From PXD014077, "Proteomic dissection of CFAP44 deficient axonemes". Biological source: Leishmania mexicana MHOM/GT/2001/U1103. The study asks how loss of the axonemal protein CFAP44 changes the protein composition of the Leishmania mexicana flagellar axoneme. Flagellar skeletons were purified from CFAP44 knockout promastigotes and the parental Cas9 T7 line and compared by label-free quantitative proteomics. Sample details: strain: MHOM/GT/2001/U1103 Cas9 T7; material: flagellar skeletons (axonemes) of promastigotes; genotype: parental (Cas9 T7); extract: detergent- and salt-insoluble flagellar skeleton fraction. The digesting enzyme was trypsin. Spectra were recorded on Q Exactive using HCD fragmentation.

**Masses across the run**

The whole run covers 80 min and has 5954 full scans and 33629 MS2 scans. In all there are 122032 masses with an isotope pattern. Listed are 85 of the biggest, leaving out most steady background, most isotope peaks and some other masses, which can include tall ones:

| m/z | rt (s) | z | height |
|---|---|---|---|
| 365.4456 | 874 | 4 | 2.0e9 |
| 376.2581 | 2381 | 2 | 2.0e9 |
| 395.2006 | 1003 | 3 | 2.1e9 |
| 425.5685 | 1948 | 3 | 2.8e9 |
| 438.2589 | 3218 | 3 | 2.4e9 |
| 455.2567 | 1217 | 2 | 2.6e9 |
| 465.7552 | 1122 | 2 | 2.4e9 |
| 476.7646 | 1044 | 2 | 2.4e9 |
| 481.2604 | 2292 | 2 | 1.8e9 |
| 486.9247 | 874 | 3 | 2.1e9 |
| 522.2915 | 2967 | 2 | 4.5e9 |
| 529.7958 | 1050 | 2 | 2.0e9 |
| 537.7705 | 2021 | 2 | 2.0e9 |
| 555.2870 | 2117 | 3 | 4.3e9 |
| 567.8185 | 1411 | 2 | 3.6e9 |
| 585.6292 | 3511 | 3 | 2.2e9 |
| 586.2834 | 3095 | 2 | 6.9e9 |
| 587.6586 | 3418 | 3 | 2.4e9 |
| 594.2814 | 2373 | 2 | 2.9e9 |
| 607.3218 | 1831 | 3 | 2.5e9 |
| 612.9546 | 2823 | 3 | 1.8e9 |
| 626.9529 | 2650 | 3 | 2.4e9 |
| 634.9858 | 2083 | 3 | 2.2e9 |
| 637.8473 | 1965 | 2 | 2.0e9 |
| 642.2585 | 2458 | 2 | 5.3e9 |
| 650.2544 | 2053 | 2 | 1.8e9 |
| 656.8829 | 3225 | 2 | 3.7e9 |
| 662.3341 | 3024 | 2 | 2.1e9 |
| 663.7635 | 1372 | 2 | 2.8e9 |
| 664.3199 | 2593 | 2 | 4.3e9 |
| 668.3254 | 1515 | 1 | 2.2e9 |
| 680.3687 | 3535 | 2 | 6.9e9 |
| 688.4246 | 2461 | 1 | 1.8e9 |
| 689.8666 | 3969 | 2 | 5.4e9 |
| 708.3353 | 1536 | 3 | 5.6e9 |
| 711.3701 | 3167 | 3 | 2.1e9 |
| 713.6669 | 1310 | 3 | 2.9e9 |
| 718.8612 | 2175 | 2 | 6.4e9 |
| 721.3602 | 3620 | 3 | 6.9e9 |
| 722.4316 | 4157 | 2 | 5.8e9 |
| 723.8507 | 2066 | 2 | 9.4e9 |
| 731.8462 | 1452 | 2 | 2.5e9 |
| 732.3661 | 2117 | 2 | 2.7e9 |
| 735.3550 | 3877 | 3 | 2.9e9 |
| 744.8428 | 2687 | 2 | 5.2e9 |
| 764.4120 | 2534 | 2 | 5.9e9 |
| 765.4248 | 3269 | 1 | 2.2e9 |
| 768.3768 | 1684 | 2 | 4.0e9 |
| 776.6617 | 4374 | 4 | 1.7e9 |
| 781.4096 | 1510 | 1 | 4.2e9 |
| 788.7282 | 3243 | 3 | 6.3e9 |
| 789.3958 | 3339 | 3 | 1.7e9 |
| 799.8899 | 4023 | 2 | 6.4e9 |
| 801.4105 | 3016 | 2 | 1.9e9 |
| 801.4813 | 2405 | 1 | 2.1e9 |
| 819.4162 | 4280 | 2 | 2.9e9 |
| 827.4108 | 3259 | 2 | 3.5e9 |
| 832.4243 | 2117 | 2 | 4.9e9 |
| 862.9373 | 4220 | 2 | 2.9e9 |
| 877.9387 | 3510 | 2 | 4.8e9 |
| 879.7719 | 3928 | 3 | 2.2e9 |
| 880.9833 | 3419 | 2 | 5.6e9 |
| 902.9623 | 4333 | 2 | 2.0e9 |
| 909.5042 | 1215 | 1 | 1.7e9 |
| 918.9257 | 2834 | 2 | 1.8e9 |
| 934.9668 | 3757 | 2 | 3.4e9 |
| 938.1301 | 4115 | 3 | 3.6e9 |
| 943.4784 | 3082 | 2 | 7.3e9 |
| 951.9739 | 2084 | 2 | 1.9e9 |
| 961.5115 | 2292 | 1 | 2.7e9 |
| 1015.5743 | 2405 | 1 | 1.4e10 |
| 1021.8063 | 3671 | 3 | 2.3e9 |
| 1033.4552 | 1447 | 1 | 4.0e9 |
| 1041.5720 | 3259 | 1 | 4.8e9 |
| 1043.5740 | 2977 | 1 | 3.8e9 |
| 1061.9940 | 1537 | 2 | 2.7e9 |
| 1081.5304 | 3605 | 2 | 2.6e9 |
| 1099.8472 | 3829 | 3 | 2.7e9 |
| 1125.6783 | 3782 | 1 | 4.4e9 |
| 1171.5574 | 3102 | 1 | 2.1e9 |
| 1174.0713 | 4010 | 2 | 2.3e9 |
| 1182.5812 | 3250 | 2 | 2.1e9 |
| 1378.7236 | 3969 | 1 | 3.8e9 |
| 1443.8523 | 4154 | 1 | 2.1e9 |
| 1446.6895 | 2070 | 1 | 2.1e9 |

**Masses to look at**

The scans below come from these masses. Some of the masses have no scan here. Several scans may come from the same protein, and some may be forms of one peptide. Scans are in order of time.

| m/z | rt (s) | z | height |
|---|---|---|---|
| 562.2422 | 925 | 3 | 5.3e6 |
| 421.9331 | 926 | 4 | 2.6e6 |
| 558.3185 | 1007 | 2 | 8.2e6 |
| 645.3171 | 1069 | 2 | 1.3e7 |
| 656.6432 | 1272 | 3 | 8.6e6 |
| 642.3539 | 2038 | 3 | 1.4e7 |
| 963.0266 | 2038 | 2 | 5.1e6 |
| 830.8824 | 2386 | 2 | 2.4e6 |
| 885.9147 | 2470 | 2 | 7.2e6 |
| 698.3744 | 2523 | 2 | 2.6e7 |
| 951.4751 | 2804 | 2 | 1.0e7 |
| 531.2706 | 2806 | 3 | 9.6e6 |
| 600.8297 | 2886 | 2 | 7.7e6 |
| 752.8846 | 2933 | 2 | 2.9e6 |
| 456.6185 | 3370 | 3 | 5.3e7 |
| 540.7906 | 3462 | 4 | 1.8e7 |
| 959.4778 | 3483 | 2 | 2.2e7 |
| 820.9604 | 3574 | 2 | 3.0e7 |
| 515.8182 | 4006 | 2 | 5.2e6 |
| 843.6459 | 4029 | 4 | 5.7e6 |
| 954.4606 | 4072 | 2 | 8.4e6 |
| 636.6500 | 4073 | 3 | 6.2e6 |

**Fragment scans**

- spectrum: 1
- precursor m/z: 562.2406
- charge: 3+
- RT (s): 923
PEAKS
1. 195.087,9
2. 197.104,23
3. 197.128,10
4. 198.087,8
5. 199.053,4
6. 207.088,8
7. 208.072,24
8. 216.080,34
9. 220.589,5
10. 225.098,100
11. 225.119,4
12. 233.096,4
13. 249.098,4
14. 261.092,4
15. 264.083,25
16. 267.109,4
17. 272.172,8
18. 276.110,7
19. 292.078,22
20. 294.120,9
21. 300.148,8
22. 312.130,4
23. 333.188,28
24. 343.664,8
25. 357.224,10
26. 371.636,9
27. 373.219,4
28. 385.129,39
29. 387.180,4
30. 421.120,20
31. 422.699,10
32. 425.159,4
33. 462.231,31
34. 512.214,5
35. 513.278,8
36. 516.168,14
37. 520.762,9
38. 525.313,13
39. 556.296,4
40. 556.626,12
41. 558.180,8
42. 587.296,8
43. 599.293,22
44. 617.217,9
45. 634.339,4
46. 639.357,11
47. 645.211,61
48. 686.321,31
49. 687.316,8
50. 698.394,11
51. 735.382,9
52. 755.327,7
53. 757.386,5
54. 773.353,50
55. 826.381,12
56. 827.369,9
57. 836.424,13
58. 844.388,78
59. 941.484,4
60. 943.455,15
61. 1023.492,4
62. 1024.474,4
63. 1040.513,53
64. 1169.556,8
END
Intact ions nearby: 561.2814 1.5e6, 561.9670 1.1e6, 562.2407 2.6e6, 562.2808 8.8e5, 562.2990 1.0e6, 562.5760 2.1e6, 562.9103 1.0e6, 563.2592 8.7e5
Peaks accounted for:
| m/z | ion |
|---|---|
| 333.188 | y3 +SAR |
| 462.231 | y4 +E |
| 599.293 | y5 +H |
| 300.148 | y5^2 |
| 686.321 | y6 +S |
| 343.664 | y6^2 |
| 773.353 | y7 +S |
| 387.180 | y7^2 |
| 844.388 | y8 +A |
| 422.699 | y8^2 |
| 943.455 | y9 +V |
| 1040.513 | y10 +P |
| 520.762 | y10^2 |
| 1169.556 | y11 +E |
| 225.098 | b2 +SH |
| 385.129 | b3 +C(+57.02) |
| 516.168 | b4 +M |
| 645.211 | b5 +E |
| 371.636 | b6^2 +P |
| 826.381 | y8-H2O |
| 827.369 | y8-NH3 |
| 1023.492 | y10-NH3 |
| 207.088 | b2-H2O |
| 197.104 | a2 |
| 617.217 | a5 |
| 197.128 | internal PV |
| 233.096 | internal ME-CO |
| 249.098 | internal HE-H2O |
| 261.092 | internal ME |
| 264.083 | internal C(+57.02)M-CO |
| 267.109 | internal HE |
| 292.078 | internal C(+57.02)M |
| 294.120 | internal SSH-H2O |
| 312.130 | internal SSH |
| 421.120 | internal C(+57.02)ME |
| 558.180 | internal HC(+57.02)ME |
Ranked matches: {"SHC(+57.02)MEPVASSHESAR": 0.90}
From: Uncharacterized protein (LMXM_30_1050, E9B1Q2)

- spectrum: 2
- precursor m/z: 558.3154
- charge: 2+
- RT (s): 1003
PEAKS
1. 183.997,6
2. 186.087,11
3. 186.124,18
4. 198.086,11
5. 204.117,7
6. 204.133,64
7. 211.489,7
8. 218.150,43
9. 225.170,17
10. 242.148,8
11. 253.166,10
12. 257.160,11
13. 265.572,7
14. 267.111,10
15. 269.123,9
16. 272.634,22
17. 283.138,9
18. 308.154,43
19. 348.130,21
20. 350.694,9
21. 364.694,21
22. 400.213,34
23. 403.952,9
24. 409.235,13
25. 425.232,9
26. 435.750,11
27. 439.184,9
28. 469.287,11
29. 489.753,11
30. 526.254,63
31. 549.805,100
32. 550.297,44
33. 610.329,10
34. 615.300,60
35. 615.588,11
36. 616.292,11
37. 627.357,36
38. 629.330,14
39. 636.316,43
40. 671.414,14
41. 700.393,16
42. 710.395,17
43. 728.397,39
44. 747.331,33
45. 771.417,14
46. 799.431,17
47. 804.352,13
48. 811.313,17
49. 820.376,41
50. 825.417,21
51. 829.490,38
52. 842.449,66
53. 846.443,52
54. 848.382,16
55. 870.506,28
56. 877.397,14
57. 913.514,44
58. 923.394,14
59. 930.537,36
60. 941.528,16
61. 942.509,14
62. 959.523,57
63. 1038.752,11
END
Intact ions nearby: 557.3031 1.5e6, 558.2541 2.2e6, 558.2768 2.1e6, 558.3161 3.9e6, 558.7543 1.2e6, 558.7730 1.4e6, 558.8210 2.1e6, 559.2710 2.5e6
Peaks accounted for:
| m/z | ion |
|---|---|
| 846.443 | y8 |
| 959.523 | y9 +L |
| 469.287 | b4 |
| 627.357 | b6 +SA |
| 728.397 | b7 +T |
| 842.449 | b8 +N |
| 941.528 | b9 +V |
| 257.160 | y2-NH3 |
| 629.330 | y6-H2O |
| 350.694 | y7-H2O^2 |
| 942.509 | y9-NH3 |
| 253.166 | b2-NH3 |
| 610.329 | b6-NH3 |
| 710.395 | b7-H2O |
| 825.417 | b8-NH3 |
| 549.805 | parent-NH3^2 |
Ranked matches: {"RLQASATNVR": 0.95}
From: Uncharacterized protein (LMXM_32_2330, E9B472)

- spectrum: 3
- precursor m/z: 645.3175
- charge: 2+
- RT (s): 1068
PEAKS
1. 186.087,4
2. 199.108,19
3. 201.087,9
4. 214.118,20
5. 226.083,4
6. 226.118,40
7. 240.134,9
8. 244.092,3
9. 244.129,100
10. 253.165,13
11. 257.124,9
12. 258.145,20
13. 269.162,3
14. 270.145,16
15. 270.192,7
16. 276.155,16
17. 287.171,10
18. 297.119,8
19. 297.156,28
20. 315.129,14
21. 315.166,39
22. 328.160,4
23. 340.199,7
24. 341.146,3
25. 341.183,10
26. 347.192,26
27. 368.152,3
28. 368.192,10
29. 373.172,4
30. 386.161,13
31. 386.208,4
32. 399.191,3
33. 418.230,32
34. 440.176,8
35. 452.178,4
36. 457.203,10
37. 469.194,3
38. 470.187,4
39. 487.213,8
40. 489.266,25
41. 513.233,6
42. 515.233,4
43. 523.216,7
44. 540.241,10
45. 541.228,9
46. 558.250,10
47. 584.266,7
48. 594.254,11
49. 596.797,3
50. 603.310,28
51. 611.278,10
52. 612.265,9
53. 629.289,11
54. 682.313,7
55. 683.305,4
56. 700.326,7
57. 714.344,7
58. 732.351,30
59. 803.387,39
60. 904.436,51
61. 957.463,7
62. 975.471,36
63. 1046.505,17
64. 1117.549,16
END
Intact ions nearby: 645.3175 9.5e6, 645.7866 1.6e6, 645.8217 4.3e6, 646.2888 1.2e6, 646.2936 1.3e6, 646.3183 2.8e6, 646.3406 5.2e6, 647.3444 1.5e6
Peaks accounted for:
| m/z | ion |
|---|---|
| 276.155 | y2 +EK |
| 347.192 | y3 +A |
| 418.230 | y4 +A |
| 489.266 | y5 +A |
| 603.310 | y6 +N |
| 732.351 | y7 +E |
| 803.387 | y8 +A |
| 904.436 | y9 +T |
| 975.471 | y10 +A |
| 1046.505 | y11 +A |
| 1117.549 | y12 +A |
| 244.129 | b3 +TAA |
| 315.166 | b4 +A |
| 386.208 | b5 +A |
| 258.145 | y2-H2O |
| 714.344 | y7-H2O |
| 957.463 | y10-H2O |
| 226.118 | b3-H2O |
| 297.156 | b4-H2O |
| 368.192 | b5-H2O |
| 287.171 | a4 |
| 186.087 | internal NA |
| 201.087 | internal AE |
| 214.118 | internal AAA |
| 226.083 | internal EN-H2O |
| 244.092 | internal EN |
| 257.124 | internal NAA |
| 297.119 | internal AEN-H2O |
| 315.129 | internal AEN |
| 328.160 | internal NAAA |
| 373.172 | internal ATAE |
Ranked matches: {"TAAAATAENAAAEK": 0.90}
From: Uncharacterized protein (LMXM_30_1050, E9B1Q2)

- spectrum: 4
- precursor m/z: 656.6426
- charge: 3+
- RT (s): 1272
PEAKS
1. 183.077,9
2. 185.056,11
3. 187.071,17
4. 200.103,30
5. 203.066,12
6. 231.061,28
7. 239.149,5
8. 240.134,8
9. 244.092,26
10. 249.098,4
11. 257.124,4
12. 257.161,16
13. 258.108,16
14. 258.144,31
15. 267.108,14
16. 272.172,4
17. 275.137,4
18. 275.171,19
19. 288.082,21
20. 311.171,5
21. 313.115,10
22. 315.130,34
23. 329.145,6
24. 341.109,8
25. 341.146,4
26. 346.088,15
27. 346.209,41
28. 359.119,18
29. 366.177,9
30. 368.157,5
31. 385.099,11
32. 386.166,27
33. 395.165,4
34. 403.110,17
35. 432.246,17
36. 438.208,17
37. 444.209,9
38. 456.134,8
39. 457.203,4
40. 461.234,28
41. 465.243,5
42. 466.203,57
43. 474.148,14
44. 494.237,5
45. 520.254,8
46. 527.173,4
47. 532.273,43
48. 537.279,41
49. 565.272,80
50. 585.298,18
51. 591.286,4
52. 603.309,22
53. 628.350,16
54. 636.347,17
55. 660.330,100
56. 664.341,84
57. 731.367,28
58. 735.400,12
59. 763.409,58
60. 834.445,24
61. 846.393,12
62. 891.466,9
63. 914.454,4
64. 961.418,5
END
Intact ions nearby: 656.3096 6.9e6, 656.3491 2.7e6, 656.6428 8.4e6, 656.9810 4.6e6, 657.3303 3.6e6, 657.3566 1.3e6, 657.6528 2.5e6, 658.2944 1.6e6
Peaks accounted for:
| m/z | ion |
|---|---|
| 275.171 | y2 +QK |
| 346.209 | y3 +A |
| 461.234 | y4 +D |
| 532.273 | y5 +A |
| 603.309 | y6 +A |
| 660.330 | y7 +G |
| 731.367 | y8 +A |
| 846.393 | y9 +D |
| 961.418 | y10 +D |
| 200.103 | b2 +AQ |
| 329.145 | b3 +E |
| 466.203 | b4 +H |
| 565.272 | b5 +V |
| 664.341 | b6 +V |
| 763.409 | b7 +V |
| 834.445 | b8 +A |
| 891.466 | b9 +G |
| 257.161 | y2-H2O |
| 258.144 | y2-NH3 |
| 444.209 | y4-NH3 |
| 585.298 | y6-H2O |
| 183.077 | b2-NH3 |
| 438.208 | a4 |
| 537.279 | a5 |
| 636.347 | a6 |
| 187.071 | internal DA |
| 203.066 | internal DD-CO |
| 231.061 | internal DD |
| 244.092 | internal AGD |
| 249.098 | internal EH-H2O |
| 258.108 | internal QE |
| 267.108 | internal EH |
| 288.082 | internal GDD |
| 315.130 | internal DAQ |
| 346.088 | internal DDD |
| 359.119 | internal AGDD |
| 366.177 | internal EHV |
| 386.166 | internal ADAQ |
| 395.165 | internal QEH |
| 403.110 | internal GDDD |
| 465.243 | internal EHVV |
| 494.237 | internal QEHV |
Ranked matches: {"AQEHVVVAGDDDAGAADAQK selected as M+1": 0.99}
From: Mpv17 / PMP22 family protein (LMXM_32_0270, E9B3K6)

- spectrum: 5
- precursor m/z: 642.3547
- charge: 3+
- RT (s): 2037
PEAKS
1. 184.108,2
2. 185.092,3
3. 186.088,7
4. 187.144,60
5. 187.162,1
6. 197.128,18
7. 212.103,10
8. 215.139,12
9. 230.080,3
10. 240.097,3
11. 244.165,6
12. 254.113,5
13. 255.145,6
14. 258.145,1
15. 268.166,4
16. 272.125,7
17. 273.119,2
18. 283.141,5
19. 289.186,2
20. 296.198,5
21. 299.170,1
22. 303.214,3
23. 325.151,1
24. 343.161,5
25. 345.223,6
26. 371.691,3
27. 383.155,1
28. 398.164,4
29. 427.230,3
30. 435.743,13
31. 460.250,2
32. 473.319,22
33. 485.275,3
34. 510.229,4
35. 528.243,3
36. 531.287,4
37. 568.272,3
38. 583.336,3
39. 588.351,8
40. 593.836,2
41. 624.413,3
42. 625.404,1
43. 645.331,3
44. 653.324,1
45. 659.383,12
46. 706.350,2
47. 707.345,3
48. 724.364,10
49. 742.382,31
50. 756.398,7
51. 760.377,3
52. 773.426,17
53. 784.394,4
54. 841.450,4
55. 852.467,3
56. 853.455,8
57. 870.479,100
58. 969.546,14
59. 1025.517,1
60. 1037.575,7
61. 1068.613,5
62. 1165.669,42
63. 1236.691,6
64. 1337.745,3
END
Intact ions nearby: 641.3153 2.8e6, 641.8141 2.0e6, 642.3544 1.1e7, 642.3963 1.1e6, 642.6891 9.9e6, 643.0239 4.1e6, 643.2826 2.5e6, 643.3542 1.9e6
Peaks accounted for:
| m/z | ion |
|---|---|
| 303.214 | y2 +RK |
| 473.319 | y4 +AV |
| 588.351 | y5 +D |
| 659.383 | y6 +A |
| 773.426 | y7 +N |
| 870.479 | y8 +P |
| 435.743 | y8^2 |
| 969.546 | y9 +V |
| 485.275 | y9^2 |
| 1068.613 | y10 +V |
| 1165.669 | y11 +P |
| 583.336 | y11^2 |
| 1236.691 | y12 +A |
| 1337.745 | y13 +T |
| 215.139 | b2 +TI |
| 760.377 | b8 |
| 756.398 | y7-NH3 |
| 852.467 | y8-H2O |
| 853.455 | y8-NH3 |
| 427.230 | y8-NH3^2 |
| 197.128 | b2-H2O |
| 187.144 | a2 |
| 244.165 | a3 |
| 184.108 | internal PN-CO |
| 186.088 | internal GQ |
| 212.103 | internal PN |
| 268.166 | internal APV |
| 273.119 | internal GQS |
| 283.141 | internal PNA |
| 296.198 | internal PVV |
| 299.170 | internal IGQ |
| 398.164 | internal PNAD |
| 568.272 | internal PNADAV |
Ranked matches: {"TIGQSTTAPVVPNADAVRK": 0.99}
From: Plastid-encoded RNA polymerase subunit alpha (LMXM_08_29_0140, E9AM65)

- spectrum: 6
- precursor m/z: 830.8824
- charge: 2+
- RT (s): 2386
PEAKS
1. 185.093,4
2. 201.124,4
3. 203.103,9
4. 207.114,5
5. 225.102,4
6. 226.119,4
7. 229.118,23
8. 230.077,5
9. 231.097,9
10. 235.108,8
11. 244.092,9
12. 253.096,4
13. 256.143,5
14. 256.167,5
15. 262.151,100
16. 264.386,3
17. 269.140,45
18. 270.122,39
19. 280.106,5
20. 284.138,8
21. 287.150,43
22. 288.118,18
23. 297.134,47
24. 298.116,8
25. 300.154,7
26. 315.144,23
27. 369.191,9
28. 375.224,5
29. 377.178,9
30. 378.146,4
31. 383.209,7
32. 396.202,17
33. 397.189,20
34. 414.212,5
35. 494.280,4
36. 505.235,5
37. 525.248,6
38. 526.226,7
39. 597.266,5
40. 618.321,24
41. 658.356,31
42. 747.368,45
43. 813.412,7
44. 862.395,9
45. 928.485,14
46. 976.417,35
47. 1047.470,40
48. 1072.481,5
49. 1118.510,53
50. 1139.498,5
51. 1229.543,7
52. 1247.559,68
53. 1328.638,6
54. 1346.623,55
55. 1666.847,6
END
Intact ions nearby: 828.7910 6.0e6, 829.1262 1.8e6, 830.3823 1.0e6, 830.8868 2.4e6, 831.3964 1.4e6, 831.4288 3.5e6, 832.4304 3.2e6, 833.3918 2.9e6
Peaks accounted for:
| m/z | ion |
|---|---|
| 262.151 | y2 +SR |
| 377.178 | y3 +D |
| 505.235 | y4 +Q |
| 618.321 | y5 +L |
| 747.368 | y6 +E |
| 862.395 | y7 +D |
| 976.417 | y8 +N |
| 1047.470 | y9 +A |
| 1118.510 | y10 +A |
| 1247.559 | y11 +E |
| 1346.623 | y12 +V |
| 315.144 | b2 +QW |
| 414.212 | b3 +V |
| 1229.543 | y11-H2O |
| 297.134 | b2-H2O |
| 298.116 | b2-NH3 |
| 396.202 | b3-H2O |
| 397.189 | b3-NH3 |
| 525.248 | b4-H2O |
| 526.226 | b4-NH3 |
| 597.266 | b5-NH3 |
| 1139.498 | b10-NH3 |
| 287.150 | a2 |
| 201.124 | internal VE-CO |
| 229.118 | internal VE |
| 230.077 | internal ND |
| 244.092 | internal QD |
| 300.154 | internal VEA |
Ranked matches: {"QWVEAANDELQDSR": 0.99}
From: Nuclear pore complex protein Nup85 (LMXM_34_1600, E9B638)

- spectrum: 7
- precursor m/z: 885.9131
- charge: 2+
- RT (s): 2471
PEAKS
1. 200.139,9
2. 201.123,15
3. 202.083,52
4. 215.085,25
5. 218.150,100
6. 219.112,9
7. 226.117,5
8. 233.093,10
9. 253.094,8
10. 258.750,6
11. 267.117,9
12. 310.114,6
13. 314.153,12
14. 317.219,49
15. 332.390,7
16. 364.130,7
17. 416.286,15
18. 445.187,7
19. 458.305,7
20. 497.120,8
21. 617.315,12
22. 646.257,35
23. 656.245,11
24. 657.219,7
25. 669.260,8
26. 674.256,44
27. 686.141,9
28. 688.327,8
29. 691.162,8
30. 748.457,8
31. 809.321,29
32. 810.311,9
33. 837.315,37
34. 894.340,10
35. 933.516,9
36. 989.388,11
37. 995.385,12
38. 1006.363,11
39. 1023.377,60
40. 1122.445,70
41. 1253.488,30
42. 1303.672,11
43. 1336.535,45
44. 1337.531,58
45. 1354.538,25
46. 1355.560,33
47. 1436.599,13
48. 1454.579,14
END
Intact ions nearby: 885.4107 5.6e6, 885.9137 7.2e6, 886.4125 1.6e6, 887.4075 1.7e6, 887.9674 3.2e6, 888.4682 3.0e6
Peaks accounted for:
| m/z | ion |
|---|---|
| 218.150 | y2 +AK |
| 317.219 | y3 +V |
| 416.286 | y4 +V |
| 933.516 | y9 |
| 617.315 | y11^2 +HY |
| 202.083 | b2 +SN |
| 674.256 | b6 |
| 837.315 | b7 +Y |
| 894.340 | b8 +G |
| 1023.377 | b9 +E |
| 1122.445 | b10 +V |
| 1253.488 | b11 +M |
| 1354.538 | b12 +T |
| 200.139 | y2-H2O |
| 201.123 | y2-NH3 |
| 656.245 | b6-H2O |
| 657.219 | b6-NH3 |
| 1006.363 | b9-NH3 |
| 1336.535 | b12-H2O |
| 669.260 | b12-NH3^2 |
| 1436.599 | b13-NH3 |
| 646.257 | a6 |
| 809.321 | a7 |
| 995.385 | a9 |
| 215.085 | internal MT-H2O |
| 233.093 | internal MT |
| 253.094 | internal DH |
| 310.114 | internal GDH |
| 1337.531 | b12-H2O+i |
Ranked matches: {"SNYGDHYGEVMTVVAK selected as M+1": 0.99}
From: Glycerol-3-phosphate dehydrogenase (LMXM_28_0240, E9AZI5)

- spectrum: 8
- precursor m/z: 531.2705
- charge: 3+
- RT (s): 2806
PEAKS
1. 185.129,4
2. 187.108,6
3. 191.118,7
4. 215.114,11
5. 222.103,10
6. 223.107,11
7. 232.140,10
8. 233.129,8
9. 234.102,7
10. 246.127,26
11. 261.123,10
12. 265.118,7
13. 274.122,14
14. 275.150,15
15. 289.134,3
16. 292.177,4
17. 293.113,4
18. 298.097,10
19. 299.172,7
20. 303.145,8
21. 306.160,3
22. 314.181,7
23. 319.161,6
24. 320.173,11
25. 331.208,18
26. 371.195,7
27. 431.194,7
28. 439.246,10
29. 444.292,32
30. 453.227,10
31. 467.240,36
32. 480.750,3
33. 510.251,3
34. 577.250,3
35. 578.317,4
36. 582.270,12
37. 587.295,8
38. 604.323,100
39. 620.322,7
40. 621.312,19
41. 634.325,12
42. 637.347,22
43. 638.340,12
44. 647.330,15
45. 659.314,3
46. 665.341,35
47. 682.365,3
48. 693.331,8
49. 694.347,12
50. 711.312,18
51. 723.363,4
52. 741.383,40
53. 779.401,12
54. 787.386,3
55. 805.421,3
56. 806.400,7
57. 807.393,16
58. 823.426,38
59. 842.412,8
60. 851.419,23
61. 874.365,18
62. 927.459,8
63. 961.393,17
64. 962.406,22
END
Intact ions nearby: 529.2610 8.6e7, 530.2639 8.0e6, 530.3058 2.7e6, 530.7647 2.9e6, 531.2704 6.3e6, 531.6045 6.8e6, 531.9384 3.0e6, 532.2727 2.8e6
Peaks accounted for:
| m/z | ion |
|---|---|
| 232.140 | y2 +GR |
| 331.208 | y3 +V |
| 444.292 | y4 +I |
| 604.323 | y5 +C(+57.02) |
| 741.383 | y6 +H |
| 371.195 | y6^2 |
| 927.459 | y7 +W |
| 320.173 | b2 +RY |
| 467.240 | b3 +F |
| 665.341 | b5 +PT |
| 851.419 | b6 +W |
| 215.114 | y2-NH3 |
| 314.181 | y3-NH3 |
| 587.295 | y5-NH3 |
| 303.145 | b2-NH3 |
| 647.330 | b5-H2O |
| 292.177 | a2 |
| 439.246 | a3 |
| 637.347 | a5 |
| 823.426 | a6 |
| 246.127 | internal C(+57.02)I-CO |
| 274.122 | internal C(+57.02)I |
| 298.097 | internal HC(+57.02) |
| 510.251 | internal HC(+57.02)IV |
Ranked matches: {"RYFPTWHC(+57.02)IVGR": 0.99}
From: Dynein light chain (LMXM_25_0260, E9AXA2)

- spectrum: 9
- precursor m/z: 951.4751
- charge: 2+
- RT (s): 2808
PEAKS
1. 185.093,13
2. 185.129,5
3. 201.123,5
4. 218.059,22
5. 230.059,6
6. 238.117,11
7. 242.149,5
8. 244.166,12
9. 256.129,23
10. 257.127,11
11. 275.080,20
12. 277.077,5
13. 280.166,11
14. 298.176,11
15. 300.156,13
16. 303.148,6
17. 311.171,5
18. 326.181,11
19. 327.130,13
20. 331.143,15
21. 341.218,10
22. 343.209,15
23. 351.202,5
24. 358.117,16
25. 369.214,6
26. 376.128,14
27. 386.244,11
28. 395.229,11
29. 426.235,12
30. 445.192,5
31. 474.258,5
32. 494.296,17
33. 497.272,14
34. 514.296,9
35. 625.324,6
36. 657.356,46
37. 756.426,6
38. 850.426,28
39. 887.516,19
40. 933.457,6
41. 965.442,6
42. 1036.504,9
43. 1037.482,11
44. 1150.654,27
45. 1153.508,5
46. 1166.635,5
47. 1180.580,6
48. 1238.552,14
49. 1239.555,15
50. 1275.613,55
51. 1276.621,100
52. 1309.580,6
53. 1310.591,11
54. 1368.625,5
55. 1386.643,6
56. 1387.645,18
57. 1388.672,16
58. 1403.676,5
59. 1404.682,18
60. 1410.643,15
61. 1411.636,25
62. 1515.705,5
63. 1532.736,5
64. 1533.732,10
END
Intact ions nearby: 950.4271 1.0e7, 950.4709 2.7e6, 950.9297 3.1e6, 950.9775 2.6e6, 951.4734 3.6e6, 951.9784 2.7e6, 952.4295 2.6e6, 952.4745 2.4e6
Peaks accounted for:
| m/z | ion |
|---|---|
| 343.209 | y3 +PAR |
| 850.426 | y7 |
| 965.442 | y8 +D |
| 1036.504 | y9 +A |
| 1275.613 | y12 +PAA |
| 1403.676 | y13 +Q |
| 256.129 | b3 +APS |
| 369.214 | b4 +L |
| 497.272 | b5 +Q |
| 625.324 | b6 +Q |
| 326.181 | y3-NH3 |
| 1386.643 | y13-NH3 |
| 238.117 | b3-H2O |
| 351.202 | b4-H2O |
| 341.218 | a4 |
| 280.166 | internal PSL-H2O |
| 298.176 | internal PSL |
| 311.171 | internal PAAA |
| 426.235 | internal PSLQ |
| 1276.621 | y12+i |
| 1387.645 | y13-NH3+i |
| 1404.682 | y13+i |
Ranked matches: {"APSLQQPAAADQTFMPAR selected as M+2": 0.98}
From: Uncharacterized protein (LMXM_30_1050, E9B1Q2)

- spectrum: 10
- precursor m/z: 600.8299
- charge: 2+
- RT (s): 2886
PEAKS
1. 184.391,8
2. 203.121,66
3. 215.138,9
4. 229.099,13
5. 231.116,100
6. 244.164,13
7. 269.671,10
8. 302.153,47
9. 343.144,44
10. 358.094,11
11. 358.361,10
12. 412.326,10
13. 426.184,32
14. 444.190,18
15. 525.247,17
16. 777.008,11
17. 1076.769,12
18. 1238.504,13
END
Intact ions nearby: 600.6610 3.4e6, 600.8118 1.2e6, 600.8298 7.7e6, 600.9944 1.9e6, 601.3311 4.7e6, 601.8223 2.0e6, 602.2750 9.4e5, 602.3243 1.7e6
Peaks accounted for:
| m/z | ion |
|---|---|
| 244.164 | y2 +PK |
| 231.116 | b2 +VM |
| 302.153 | b3 +A |
| 203.121 | a2 |
| 229.099 | internal PM |
| 343.144 | internal PMN |
| 444.190 | internal PMNT |
Ranked matches: {"VMAIPMNTVPK": 0.45, "other": 0.55}
From: Mpv17 / PMP22 family protein (LMXM_32_0270, E9B3K6), if the peptide is right

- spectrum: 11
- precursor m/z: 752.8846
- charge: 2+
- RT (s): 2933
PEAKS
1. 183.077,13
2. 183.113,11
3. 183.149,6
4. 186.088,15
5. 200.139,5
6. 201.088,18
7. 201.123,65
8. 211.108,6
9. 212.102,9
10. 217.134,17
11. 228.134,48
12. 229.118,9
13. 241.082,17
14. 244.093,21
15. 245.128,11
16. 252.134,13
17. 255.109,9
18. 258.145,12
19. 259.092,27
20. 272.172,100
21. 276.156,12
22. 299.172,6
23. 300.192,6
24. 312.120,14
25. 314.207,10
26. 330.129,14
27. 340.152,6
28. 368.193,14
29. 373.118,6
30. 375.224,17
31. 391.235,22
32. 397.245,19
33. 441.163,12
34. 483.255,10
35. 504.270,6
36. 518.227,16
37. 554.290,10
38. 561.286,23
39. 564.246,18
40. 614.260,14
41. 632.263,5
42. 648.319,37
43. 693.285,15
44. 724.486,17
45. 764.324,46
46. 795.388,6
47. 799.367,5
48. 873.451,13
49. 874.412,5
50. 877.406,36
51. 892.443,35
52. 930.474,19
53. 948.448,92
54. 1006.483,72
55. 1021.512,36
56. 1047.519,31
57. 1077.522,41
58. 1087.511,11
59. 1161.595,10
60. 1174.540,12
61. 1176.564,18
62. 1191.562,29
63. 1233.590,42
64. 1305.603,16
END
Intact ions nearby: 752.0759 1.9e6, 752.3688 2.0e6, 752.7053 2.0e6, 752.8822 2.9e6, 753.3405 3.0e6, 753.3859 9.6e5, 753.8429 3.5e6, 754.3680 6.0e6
Peaks accounted for:
| m/z | ion |
|---|---|
| 276.156 | y2 +EK |
| 375.224 | y3 +V |
| 504.270 | y4 +E |
| 561.286 | y5 +G |
| 648.319 | y6 +S |
| 795.388 | y7 +F |
| 892.443 | y8 +P |
| 1006.483 | y10 +GG |
| 1077.522 | y11 +A |
| 1191.562 | y12 +N |
| 201.123 | b2 +SI |
| 314.207 | b3 +I |
| 258.145 | y2-H2O |
| 1174.540 | y12-NH3 |
| 183.113 | b2-H2O |
| 186.088 | internal AGG |
| 212.102 | internal GGP |
| 299.172 | internal INA |
| 518.227 | internal PFSGE |
Ranked matches: {"SIINAGGPFSGEVEK": 0.99}
From: Glycerol-3-phosphate dehydrogenase (LMXM_28_0240, E9AZI5)
Likely interfering peptide: EAEEVALAEEMER, 2+, precursor 753.34. Ions: b2 201.088, b3 330.129, y4 564.246, y5 693.285, y6 764.324, y7 877.406, y8 948.448, y9 1047.519, y11 1305.603

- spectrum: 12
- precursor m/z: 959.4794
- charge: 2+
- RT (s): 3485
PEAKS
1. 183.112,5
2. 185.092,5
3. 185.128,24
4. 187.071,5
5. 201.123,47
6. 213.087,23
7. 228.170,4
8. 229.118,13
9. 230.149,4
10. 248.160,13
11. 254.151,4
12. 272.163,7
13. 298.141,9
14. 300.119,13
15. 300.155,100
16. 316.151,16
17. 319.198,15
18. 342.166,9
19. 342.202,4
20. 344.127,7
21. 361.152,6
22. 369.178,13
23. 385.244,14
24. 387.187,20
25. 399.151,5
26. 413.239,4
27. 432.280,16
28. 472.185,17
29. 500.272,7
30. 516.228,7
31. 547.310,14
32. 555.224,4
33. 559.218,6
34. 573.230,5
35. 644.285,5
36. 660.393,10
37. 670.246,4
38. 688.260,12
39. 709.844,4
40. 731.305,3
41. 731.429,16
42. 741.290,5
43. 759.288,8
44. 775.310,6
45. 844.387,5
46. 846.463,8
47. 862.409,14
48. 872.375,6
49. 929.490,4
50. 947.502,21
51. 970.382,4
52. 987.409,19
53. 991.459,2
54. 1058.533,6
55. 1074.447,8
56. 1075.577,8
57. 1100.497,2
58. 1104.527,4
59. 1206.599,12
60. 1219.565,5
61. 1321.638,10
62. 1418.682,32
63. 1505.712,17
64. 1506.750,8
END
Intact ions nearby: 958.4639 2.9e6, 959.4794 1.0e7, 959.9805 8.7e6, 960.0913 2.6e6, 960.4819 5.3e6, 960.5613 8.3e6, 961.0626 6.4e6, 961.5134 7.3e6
Peaks accounted for:
| m/z | ion |
|---|---|
| 248.160 | y2 +TK |
| 319.198 | y3 +A |
| 432.280 | y4 +I |
| 547.310 | y5 +D |
| 660.393 | y6 +L |
| 731.429 | y7 +A |
| 846.463 | y8 +D |
| 947.502 | y9 +T |
| 1206.599 | y11 +MQ |
| 1321.638 | y12 +D |
| 1418.682 | y13 +P |
| 709.844 | y13^2 |
| 1505.712 | y14 +S |
| 185.128 | b2 +LA |
| 300.155 | b3 +D |
| 413.239 | b4 +I |
| 500.272 | b5 +S |
| 230.149 | y2-H2O |
| 929.490 | y9-H2O |
| 1058.533 | y10-NH3 |
| 272.163 | a3 |
| 385.244 | a4 |
| 183.112 | internal IS-H2O |
| 185.092 | internal SP |
| 187.071 | internal AD |
| 201.123 | internal IS |
| 213.087 | internal PD |
| 229.118 | internal DI |
| 298.141 | internal DIS-H2O |
| 300.119 | internal SPD |
| 316.151 | internal DIS |
| 342.202 | internal LDI |
| 344.127 | internal PDM |
| 361.152 | internal MQT |
| 387.187 | internal ADIS |
| 472.185 | internal PDMQ |
| 573.230 | internal PDMQT |
| 688.260 | internal PDMQTD |
Ranked matches: {"LADISPDMQTDALDIATK": 0.99}
From: Dynein light chain (LMXM_25_0260, E9AXA2)

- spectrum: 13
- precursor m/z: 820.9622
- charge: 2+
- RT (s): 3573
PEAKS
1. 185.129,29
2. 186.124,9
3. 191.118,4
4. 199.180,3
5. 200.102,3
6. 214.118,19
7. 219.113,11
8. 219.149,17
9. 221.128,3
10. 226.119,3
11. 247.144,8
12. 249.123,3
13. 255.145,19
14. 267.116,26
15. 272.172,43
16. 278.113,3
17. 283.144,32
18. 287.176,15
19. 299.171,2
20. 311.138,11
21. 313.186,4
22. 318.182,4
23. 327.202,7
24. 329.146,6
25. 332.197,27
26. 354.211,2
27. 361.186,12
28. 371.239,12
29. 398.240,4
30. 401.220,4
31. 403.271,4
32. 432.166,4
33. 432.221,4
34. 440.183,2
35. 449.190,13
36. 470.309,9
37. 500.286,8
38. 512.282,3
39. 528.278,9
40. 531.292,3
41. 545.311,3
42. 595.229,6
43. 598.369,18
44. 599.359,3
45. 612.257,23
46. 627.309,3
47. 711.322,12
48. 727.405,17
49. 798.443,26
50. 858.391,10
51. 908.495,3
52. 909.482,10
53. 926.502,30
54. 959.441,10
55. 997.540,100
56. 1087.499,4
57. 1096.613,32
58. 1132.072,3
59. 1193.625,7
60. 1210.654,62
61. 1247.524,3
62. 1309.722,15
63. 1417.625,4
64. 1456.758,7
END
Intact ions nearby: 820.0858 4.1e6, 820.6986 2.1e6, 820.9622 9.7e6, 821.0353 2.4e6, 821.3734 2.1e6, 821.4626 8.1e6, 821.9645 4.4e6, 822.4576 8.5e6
Peaks accounted for:
| m/z | ion |
|---|---|
| 272.172 | y2 +PR |
| 371.239 | y3 +V |
| 470.309 | y4 +V |
| 598.369 | y5 +Q |
| 727.405 | y6 +E |
| 798.443 | y7 +A |
| 926.502 | y8 +Q |
| 997.540 | y9 +A |
| 1096.613 | y10 +V |
| 1210.654 | y11 +N |
| 1309.722 | y12 +V |
| 185.129 | b2 +IA |
| 332.197 | b3 +F |
| 545.311 | b5 +VN |
| 255.145 | y2-NH3 |
| 354.211 | y3-NH3 |
| 908.495 | y8-H2O |
| 909.482 | y8-NH3 |
| 1193.625 | y11-NH3 |
| 528.278 | b5-NH3 |
| 186.124 | internal VN-CO |
| 191.118 | internal AF-CO |
| 200.102 | internal AQ |
| 214.118 | internal VN |
| 219.113 | internal AF |
| 219.149 | internal FV-CO |
| 247.144 | internal FV |
| 299.171 | internal VAQ |
| 313.186 | internal VNV |
| 318.182 | internal AFV |
| 327.202 | internal QVV |
| 329.146 | internal QAE |
| 361.186 | internal FVN |
| 432.221 | internal AFVN |
Ranked matches: {"IAFVNVAQAEQVVPR": 0.99}
From: Glycerol-3-phosphate dehydrogenase (LMXM_28_0240, E9AZI5)

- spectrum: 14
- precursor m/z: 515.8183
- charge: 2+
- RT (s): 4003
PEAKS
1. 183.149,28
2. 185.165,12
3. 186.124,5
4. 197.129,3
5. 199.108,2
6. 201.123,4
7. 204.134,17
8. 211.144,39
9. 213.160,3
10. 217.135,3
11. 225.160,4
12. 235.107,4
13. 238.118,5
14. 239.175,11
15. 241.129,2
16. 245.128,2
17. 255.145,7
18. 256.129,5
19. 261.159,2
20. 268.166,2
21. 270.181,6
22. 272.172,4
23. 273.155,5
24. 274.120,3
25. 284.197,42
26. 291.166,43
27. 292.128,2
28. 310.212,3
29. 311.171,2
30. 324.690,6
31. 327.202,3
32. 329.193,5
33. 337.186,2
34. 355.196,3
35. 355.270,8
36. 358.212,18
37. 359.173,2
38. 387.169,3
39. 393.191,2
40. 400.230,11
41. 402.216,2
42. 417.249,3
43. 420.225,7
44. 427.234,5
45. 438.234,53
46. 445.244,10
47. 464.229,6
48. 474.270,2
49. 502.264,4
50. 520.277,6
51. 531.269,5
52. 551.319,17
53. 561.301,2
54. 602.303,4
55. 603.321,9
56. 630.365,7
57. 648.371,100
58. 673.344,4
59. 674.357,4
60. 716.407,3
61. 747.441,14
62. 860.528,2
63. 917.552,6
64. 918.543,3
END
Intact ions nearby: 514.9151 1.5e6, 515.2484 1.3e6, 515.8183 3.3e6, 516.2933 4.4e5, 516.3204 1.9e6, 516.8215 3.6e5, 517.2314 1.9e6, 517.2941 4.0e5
Peaks accounted for:
| m/z | ion |
|---|---|
| 204.134 | y2 +GK |
| 291.166 | y3 +S |
| 438.234 | y4 +F |
| 551.319 | y5 +L |
| 648.371 | y6 +P |
| 324.690 | y6^2 |
| 747.441 | y7 +V |
| 860.528 | y8 +L |
| 917.552 | y9 +G |
| 284.197 | b3 +LGL |
| 186.124 | y2-H2O |
| 273.155 | y3-H2O |
| 420.225 | y4-H2O |
| 630.365 | y6-H2O |
| 183.149 | internal PL-CO |
| 185.165 | internal LV-CO |
| 197.129 | internal VP |
| 211.144 | internal PL |
| 213.160 | internal LV |
| 235.107 | internal FS |
| 261.159 | internal LF |
| 270.181 | internal GLV |
| 274.120 | internal FSG-H2O |
| 292.128 | internal FSG |
| 310.212 | internal LVP |
| 358.212 | internal PLF |
| 445.244 | internal PLFS |
| 502.264 | internal PLFSG |
Ranked matches: {"LGLVPLFSGK": 0.99}
From: Plastid-encoded RNA polymerase subunit alpha (LMXM_08_29_0140, E9AM65)

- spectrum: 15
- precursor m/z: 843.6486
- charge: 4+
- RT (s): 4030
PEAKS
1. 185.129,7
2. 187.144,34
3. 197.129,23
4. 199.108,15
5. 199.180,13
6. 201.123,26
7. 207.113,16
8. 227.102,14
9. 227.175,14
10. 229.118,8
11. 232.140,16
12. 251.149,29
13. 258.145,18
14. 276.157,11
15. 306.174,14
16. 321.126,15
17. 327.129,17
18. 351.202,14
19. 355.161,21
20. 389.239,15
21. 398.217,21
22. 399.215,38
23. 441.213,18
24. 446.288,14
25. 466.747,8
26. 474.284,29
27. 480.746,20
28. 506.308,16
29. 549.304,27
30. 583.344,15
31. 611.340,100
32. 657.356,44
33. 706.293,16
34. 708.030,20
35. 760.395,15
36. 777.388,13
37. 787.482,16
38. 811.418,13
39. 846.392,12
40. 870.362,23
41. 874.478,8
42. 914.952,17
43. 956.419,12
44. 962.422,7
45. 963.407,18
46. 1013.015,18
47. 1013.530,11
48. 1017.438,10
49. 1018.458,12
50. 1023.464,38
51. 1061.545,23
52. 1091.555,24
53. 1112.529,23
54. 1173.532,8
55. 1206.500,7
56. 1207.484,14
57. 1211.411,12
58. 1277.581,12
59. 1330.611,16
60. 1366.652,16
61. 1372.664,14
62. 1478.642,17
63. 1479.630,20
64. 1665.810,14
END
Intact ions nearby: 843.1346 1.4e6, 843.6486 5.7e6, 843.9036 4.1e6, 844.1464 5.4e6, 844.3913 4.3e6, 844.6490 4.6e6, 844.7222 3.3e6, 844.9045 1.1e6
Peaks accounted for:
| m/z | ion |
|---|---|
| 506.308 | y4 |
| 1277.581 | y10 |
| 1017.438 | y17^2 |
| 1330.611 | y23^2 |
| 185.129 | b2 +LA |
| 811.418 | b8 |
Ranked matches: {"LAEDSPVVEAEVVYAAQGEHC(+57.02)EHVMDFIAR": 0.60, "RAFVHWYVGEGM(+15.99)EEGEFSEAREDLAALEK": 0.15, "other": 0.25}
From: Glycerol-3-phosphate dehydrogenase (LMXM_28_0240, E9AZI5), if the peptide is right

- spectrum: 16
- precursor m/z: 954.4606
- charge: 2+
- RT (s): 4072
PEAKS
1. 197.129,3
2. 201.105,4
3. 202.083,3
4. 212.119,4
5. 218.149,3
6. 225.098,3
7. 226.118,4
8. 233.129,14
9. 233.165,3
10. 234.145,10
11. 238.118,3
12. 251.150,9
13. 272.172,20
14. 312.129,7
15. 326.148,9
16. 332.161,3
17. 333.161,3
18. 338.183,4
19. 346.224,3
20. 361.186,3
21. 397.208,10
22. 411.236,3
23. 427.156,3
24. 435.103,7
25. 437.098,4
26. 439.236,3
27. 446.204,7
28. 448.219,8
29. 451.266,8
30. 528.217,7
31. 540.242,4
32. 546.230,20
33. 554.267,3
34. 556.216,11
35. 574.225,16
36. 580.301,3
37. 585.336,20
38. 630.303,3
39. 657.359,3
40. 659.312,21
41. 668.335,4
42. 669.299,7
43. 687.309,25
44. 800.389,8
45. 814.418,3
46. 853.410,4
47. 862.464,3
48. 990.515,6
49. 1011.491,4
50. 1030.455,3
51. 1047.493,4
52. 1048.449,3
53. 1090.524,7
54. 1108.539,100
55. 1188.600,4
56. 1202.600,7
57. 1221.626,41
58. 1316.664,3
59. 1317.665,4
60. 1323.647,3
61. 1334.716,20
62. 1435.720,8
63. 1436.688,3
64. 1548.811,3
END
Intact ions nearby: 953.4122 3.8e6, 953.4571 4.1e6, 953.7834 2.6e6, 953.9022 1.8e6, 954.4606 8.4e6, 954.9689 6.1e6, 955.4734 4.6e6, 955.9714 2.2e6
Peaks accounted for:
| m/z | ion |
|---|---|
| 338.183 | y2 +YR |
| 451.266 | y3 +L |
| 580.301 | y4 +E |
| 853.410 | y6 +WS |
| 1011.491 | y8 +SA |
| 1108.539 | y9 +P |
| 1221.626 | y10 +L |
| 1334.716 | y11 +L |
| 574.225 | b5 |
| 687.309 | b6 +L |
| 800.389 | b7 +L |
| 1090.524 | y9-H2O |
| 1317.665 | y11-NH3 |
| 814.418 | y14-H2O^2 |
| 556.216 | b5-H2O |
| 669.299 | b6-H2O |
| 546.230 | a5 |
| 659.312 | a6 |
| 225.098 | internal SH |
| 251.150 | internal HL |
| 312.129 | internal SSH |
| 427.156 | internal DSSH |
Ranked matches: {"FDSSHLLPSAWSELYR": 0.90}
From: Nuclear pore complex protein Nup85 (LMXM_34_1600, E9B638)

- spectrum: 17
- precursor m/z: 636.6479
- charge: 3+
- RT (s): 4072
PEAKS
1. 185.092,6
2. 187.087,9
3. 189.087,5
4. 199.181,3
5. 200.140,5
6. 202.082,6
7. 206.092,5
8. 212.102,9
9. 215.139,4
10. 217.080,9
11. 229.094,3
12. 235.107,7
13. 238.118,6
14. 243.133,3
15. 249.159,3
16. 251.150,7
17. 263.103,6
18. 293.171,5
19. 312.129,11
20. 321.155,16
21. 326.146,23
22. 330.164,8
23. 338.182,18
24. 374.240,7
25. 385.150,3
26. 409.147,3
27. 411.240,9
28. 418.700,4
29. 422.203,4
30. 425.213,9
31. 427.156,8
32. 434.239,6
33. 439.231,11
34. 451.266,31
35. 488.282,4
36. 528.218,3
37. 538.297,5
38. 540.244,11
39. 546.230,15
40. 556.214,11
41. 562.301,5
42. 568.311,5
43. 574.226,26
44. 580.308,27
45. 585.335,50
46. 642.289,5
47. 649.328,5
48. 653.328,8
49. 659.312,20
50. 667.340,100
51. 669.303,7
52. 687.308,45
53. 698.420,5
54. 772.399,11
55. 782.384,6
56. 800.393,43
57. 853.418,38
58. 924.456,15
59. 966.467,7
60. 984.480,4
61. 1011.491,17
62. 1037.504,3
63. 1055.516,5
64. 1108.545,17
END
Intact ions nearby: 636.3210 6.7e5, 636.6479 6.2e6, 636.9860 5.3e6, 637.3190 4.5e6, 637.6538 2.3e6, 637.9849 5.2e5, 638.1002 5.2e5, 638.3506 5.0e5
Same neutral mass as scan 16, in a different charge state and at about the same time. Recurring here: that scan's b6, b7, y2, y3, y4, y6, y8 and y9.
Peaks accounted for:
| m/z | ion |
|---|---|
| 338.182 | y2 +YR |
| 451.266 | y3 +L |
| 580.308 | y4 +E |
| 667.340 | y5 +S |
| 853.418 | y6 +W |
| 924.456 | y7 +A |
| 1011.491 | y8 +S |
| 1108.545 | y9 +P |
| 263.103 | b2 +FD |
| 574.226 | b5 +SSH |
| 687.308 | b6 +L |
| 800.393 | b7 +L |
| 984.480 | b9 +PS |
| 1055.516 | b10 +A |
| 321.155 | y2-NH3 |
| 434.239 | y3-NH3 |
| 562.301 | y4-H2O |
| 649.328 | y5-H2O |
| 418.700 | y6-NH3^2 |
| 556.214 | b5-H2O |
| 669.303 | b6-H2O |
| 782.384 | b7-H2O |
| 966.467 | b9-H2O |
| 1037.504 | b10-H2O |
| 235.107 | a2 |
| 546.230 | a5 |
| 659.312 | a6 |
| 772.399 | a7 |
| 185.092 | internal PS |
| 189.087 | internal SE-CO |
| 215.139 | internal EL-CO |
| 217.080 | internal SE |
| 243.133 | internal EL |
| 251.150 | internal HL |
| 312.129 | internal SSH |
| 330.164 | internal SEL |
| 425.213 | internal SSHL |
| 427.156 | internal DSSH |
Ranked matches: {"FDSSHLLPSAWSELYR": 0.99}
From: Nuclear pore complex protein Nup85 (LMXM_34_1600, E9B638)

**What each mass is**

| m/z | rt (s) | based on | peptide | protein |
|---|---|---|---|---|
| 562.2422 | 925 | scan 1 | SHC(+57.02)MEPVASSHESAR | Uncharacterized protein (E9B1Q2) |
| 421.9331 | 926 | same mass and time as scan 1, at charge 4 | SHC(+57.02)MEPVASSHESAR | Uncharacterized protein (E9B1Q2) |
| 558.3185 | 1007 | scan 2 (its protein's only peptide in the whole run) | RLQASATNVR | Uncharacterized protein (E9B472) (rests on one peptide) |
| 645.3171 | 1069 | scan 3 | TAAAATAENAAAEK | Uncharacterized protein (E9B1Q2) |
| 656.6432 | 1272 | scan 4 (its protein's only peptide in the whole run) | AQEHVVVAGDDDAGAADAQK selected as M+1 | Mpv17 / PMP22 family protein (E9B3K6) (rests on one peptide) |
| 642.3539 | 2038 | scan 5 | TIGQSTTAPVVPNADAVRK | Plastid-encoded RNA polymerase subunit alpha (E9AM65) |
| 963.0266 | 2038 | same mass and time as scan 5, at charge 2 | TIGQSTTAPVVPNADAVRK | Plastid-encoded RNA polymerase subunit alpha (E9AM65) |
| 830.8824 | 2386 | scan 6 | QWVEAANDELQDSR | Nuclear pore complex protein Nup85 (E9B638) |
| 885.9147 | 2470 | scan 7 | SNYGDHYGEVMTVVAK selected as M+1 | Glycerol-3-phosphate dehydrogenase (E9AZI5) |
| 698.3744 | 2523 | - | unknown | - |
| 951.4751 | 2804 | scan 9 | APSLQQPAAADQTFMPAR selected as M+2 | Uncharacterized protein (E9B1Q2) |
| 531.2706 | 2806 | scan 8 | RYFPTWHC(+57.02)IVGR | Dynein light chain (E9AXA2) |
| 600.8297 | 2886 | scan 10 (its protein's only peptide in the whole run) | VMAIPMNTVPK (only a guess) | Mpv17 / PMP22 family protein (E9B3K6), if the peptide is right (rests on one peptide) |
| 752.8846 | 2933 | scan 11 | SIINAGGPFSGEVEK | Glycerol-3-phosphate dehydrogenase (E9AZI5) |
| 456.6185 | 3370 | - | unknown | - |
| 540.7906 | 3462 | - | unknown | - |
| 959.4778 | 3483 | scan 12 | LADISPDMQTDALDIATK | Dynein light chain (E9AXA2) |
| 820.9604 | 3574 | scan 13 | IAFVNVAQAEQVVPR | Glycerol-3-phosphate dehydrogenase (E9AZI5) |
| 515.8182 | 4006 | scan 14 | LGLVPLFSGK | Plastid-encoded RNA polymerase subunit alpha (E9AM65) |
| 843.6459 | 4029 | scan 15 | LAEDSPVVEAEVVYAAQGEHC(+57.02)EHVMDFIAR (uncertain) | Glycerol-3-phosphate dehydrogenase (E9AZI5), if the peptide is right |
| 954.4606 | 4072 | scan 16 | FDSSHLLPSAWSELYR | Nuclear pore complex protein Nup85 (E9B638) |
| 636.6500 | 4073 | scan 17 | FDSSHLLPSAWSELYR | Nuclear pore complex protein Nup85 (E9B638) |

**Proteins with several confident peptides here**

- Scans 1, 3 and 9: 3 peptides of Uncharacterized protein (LMXM_30_1050, E9B1Q2). These scans cover residues 137-154, 244-258 and 261-274 of its 383 residues.
- Scans 5 and 14: 2 peptides of Plastid-encoded RNA polymerase subunit alpha (LMXM_08_29_0140, E9AM65). These scans cover residues 68-77 and 307-325 of its 337 residues.
- Scans 6, 16 and 17: 2 peptides of Nuclear pore complex protein Nup85 (LMXM_34_1600, E9B638). These scans cover residues 61-76 and 218-231 of its 775 residues.
- Scans 7, 11 and 13: 3 peptides of Glycerol-3-phosphate dehydrogenase (LMXM_28_0240, E9AZI5). These scans cover residues 288-302, 505-520 and 561-575 of its 608 residues. Scan 15 may belong here too.
- Scans 8 and 12: 2 peptides of Dynein light chain (LMXM_25_0260, E9AXA2). These scans cover residues 10-27 and 49-60 of its 89 residues.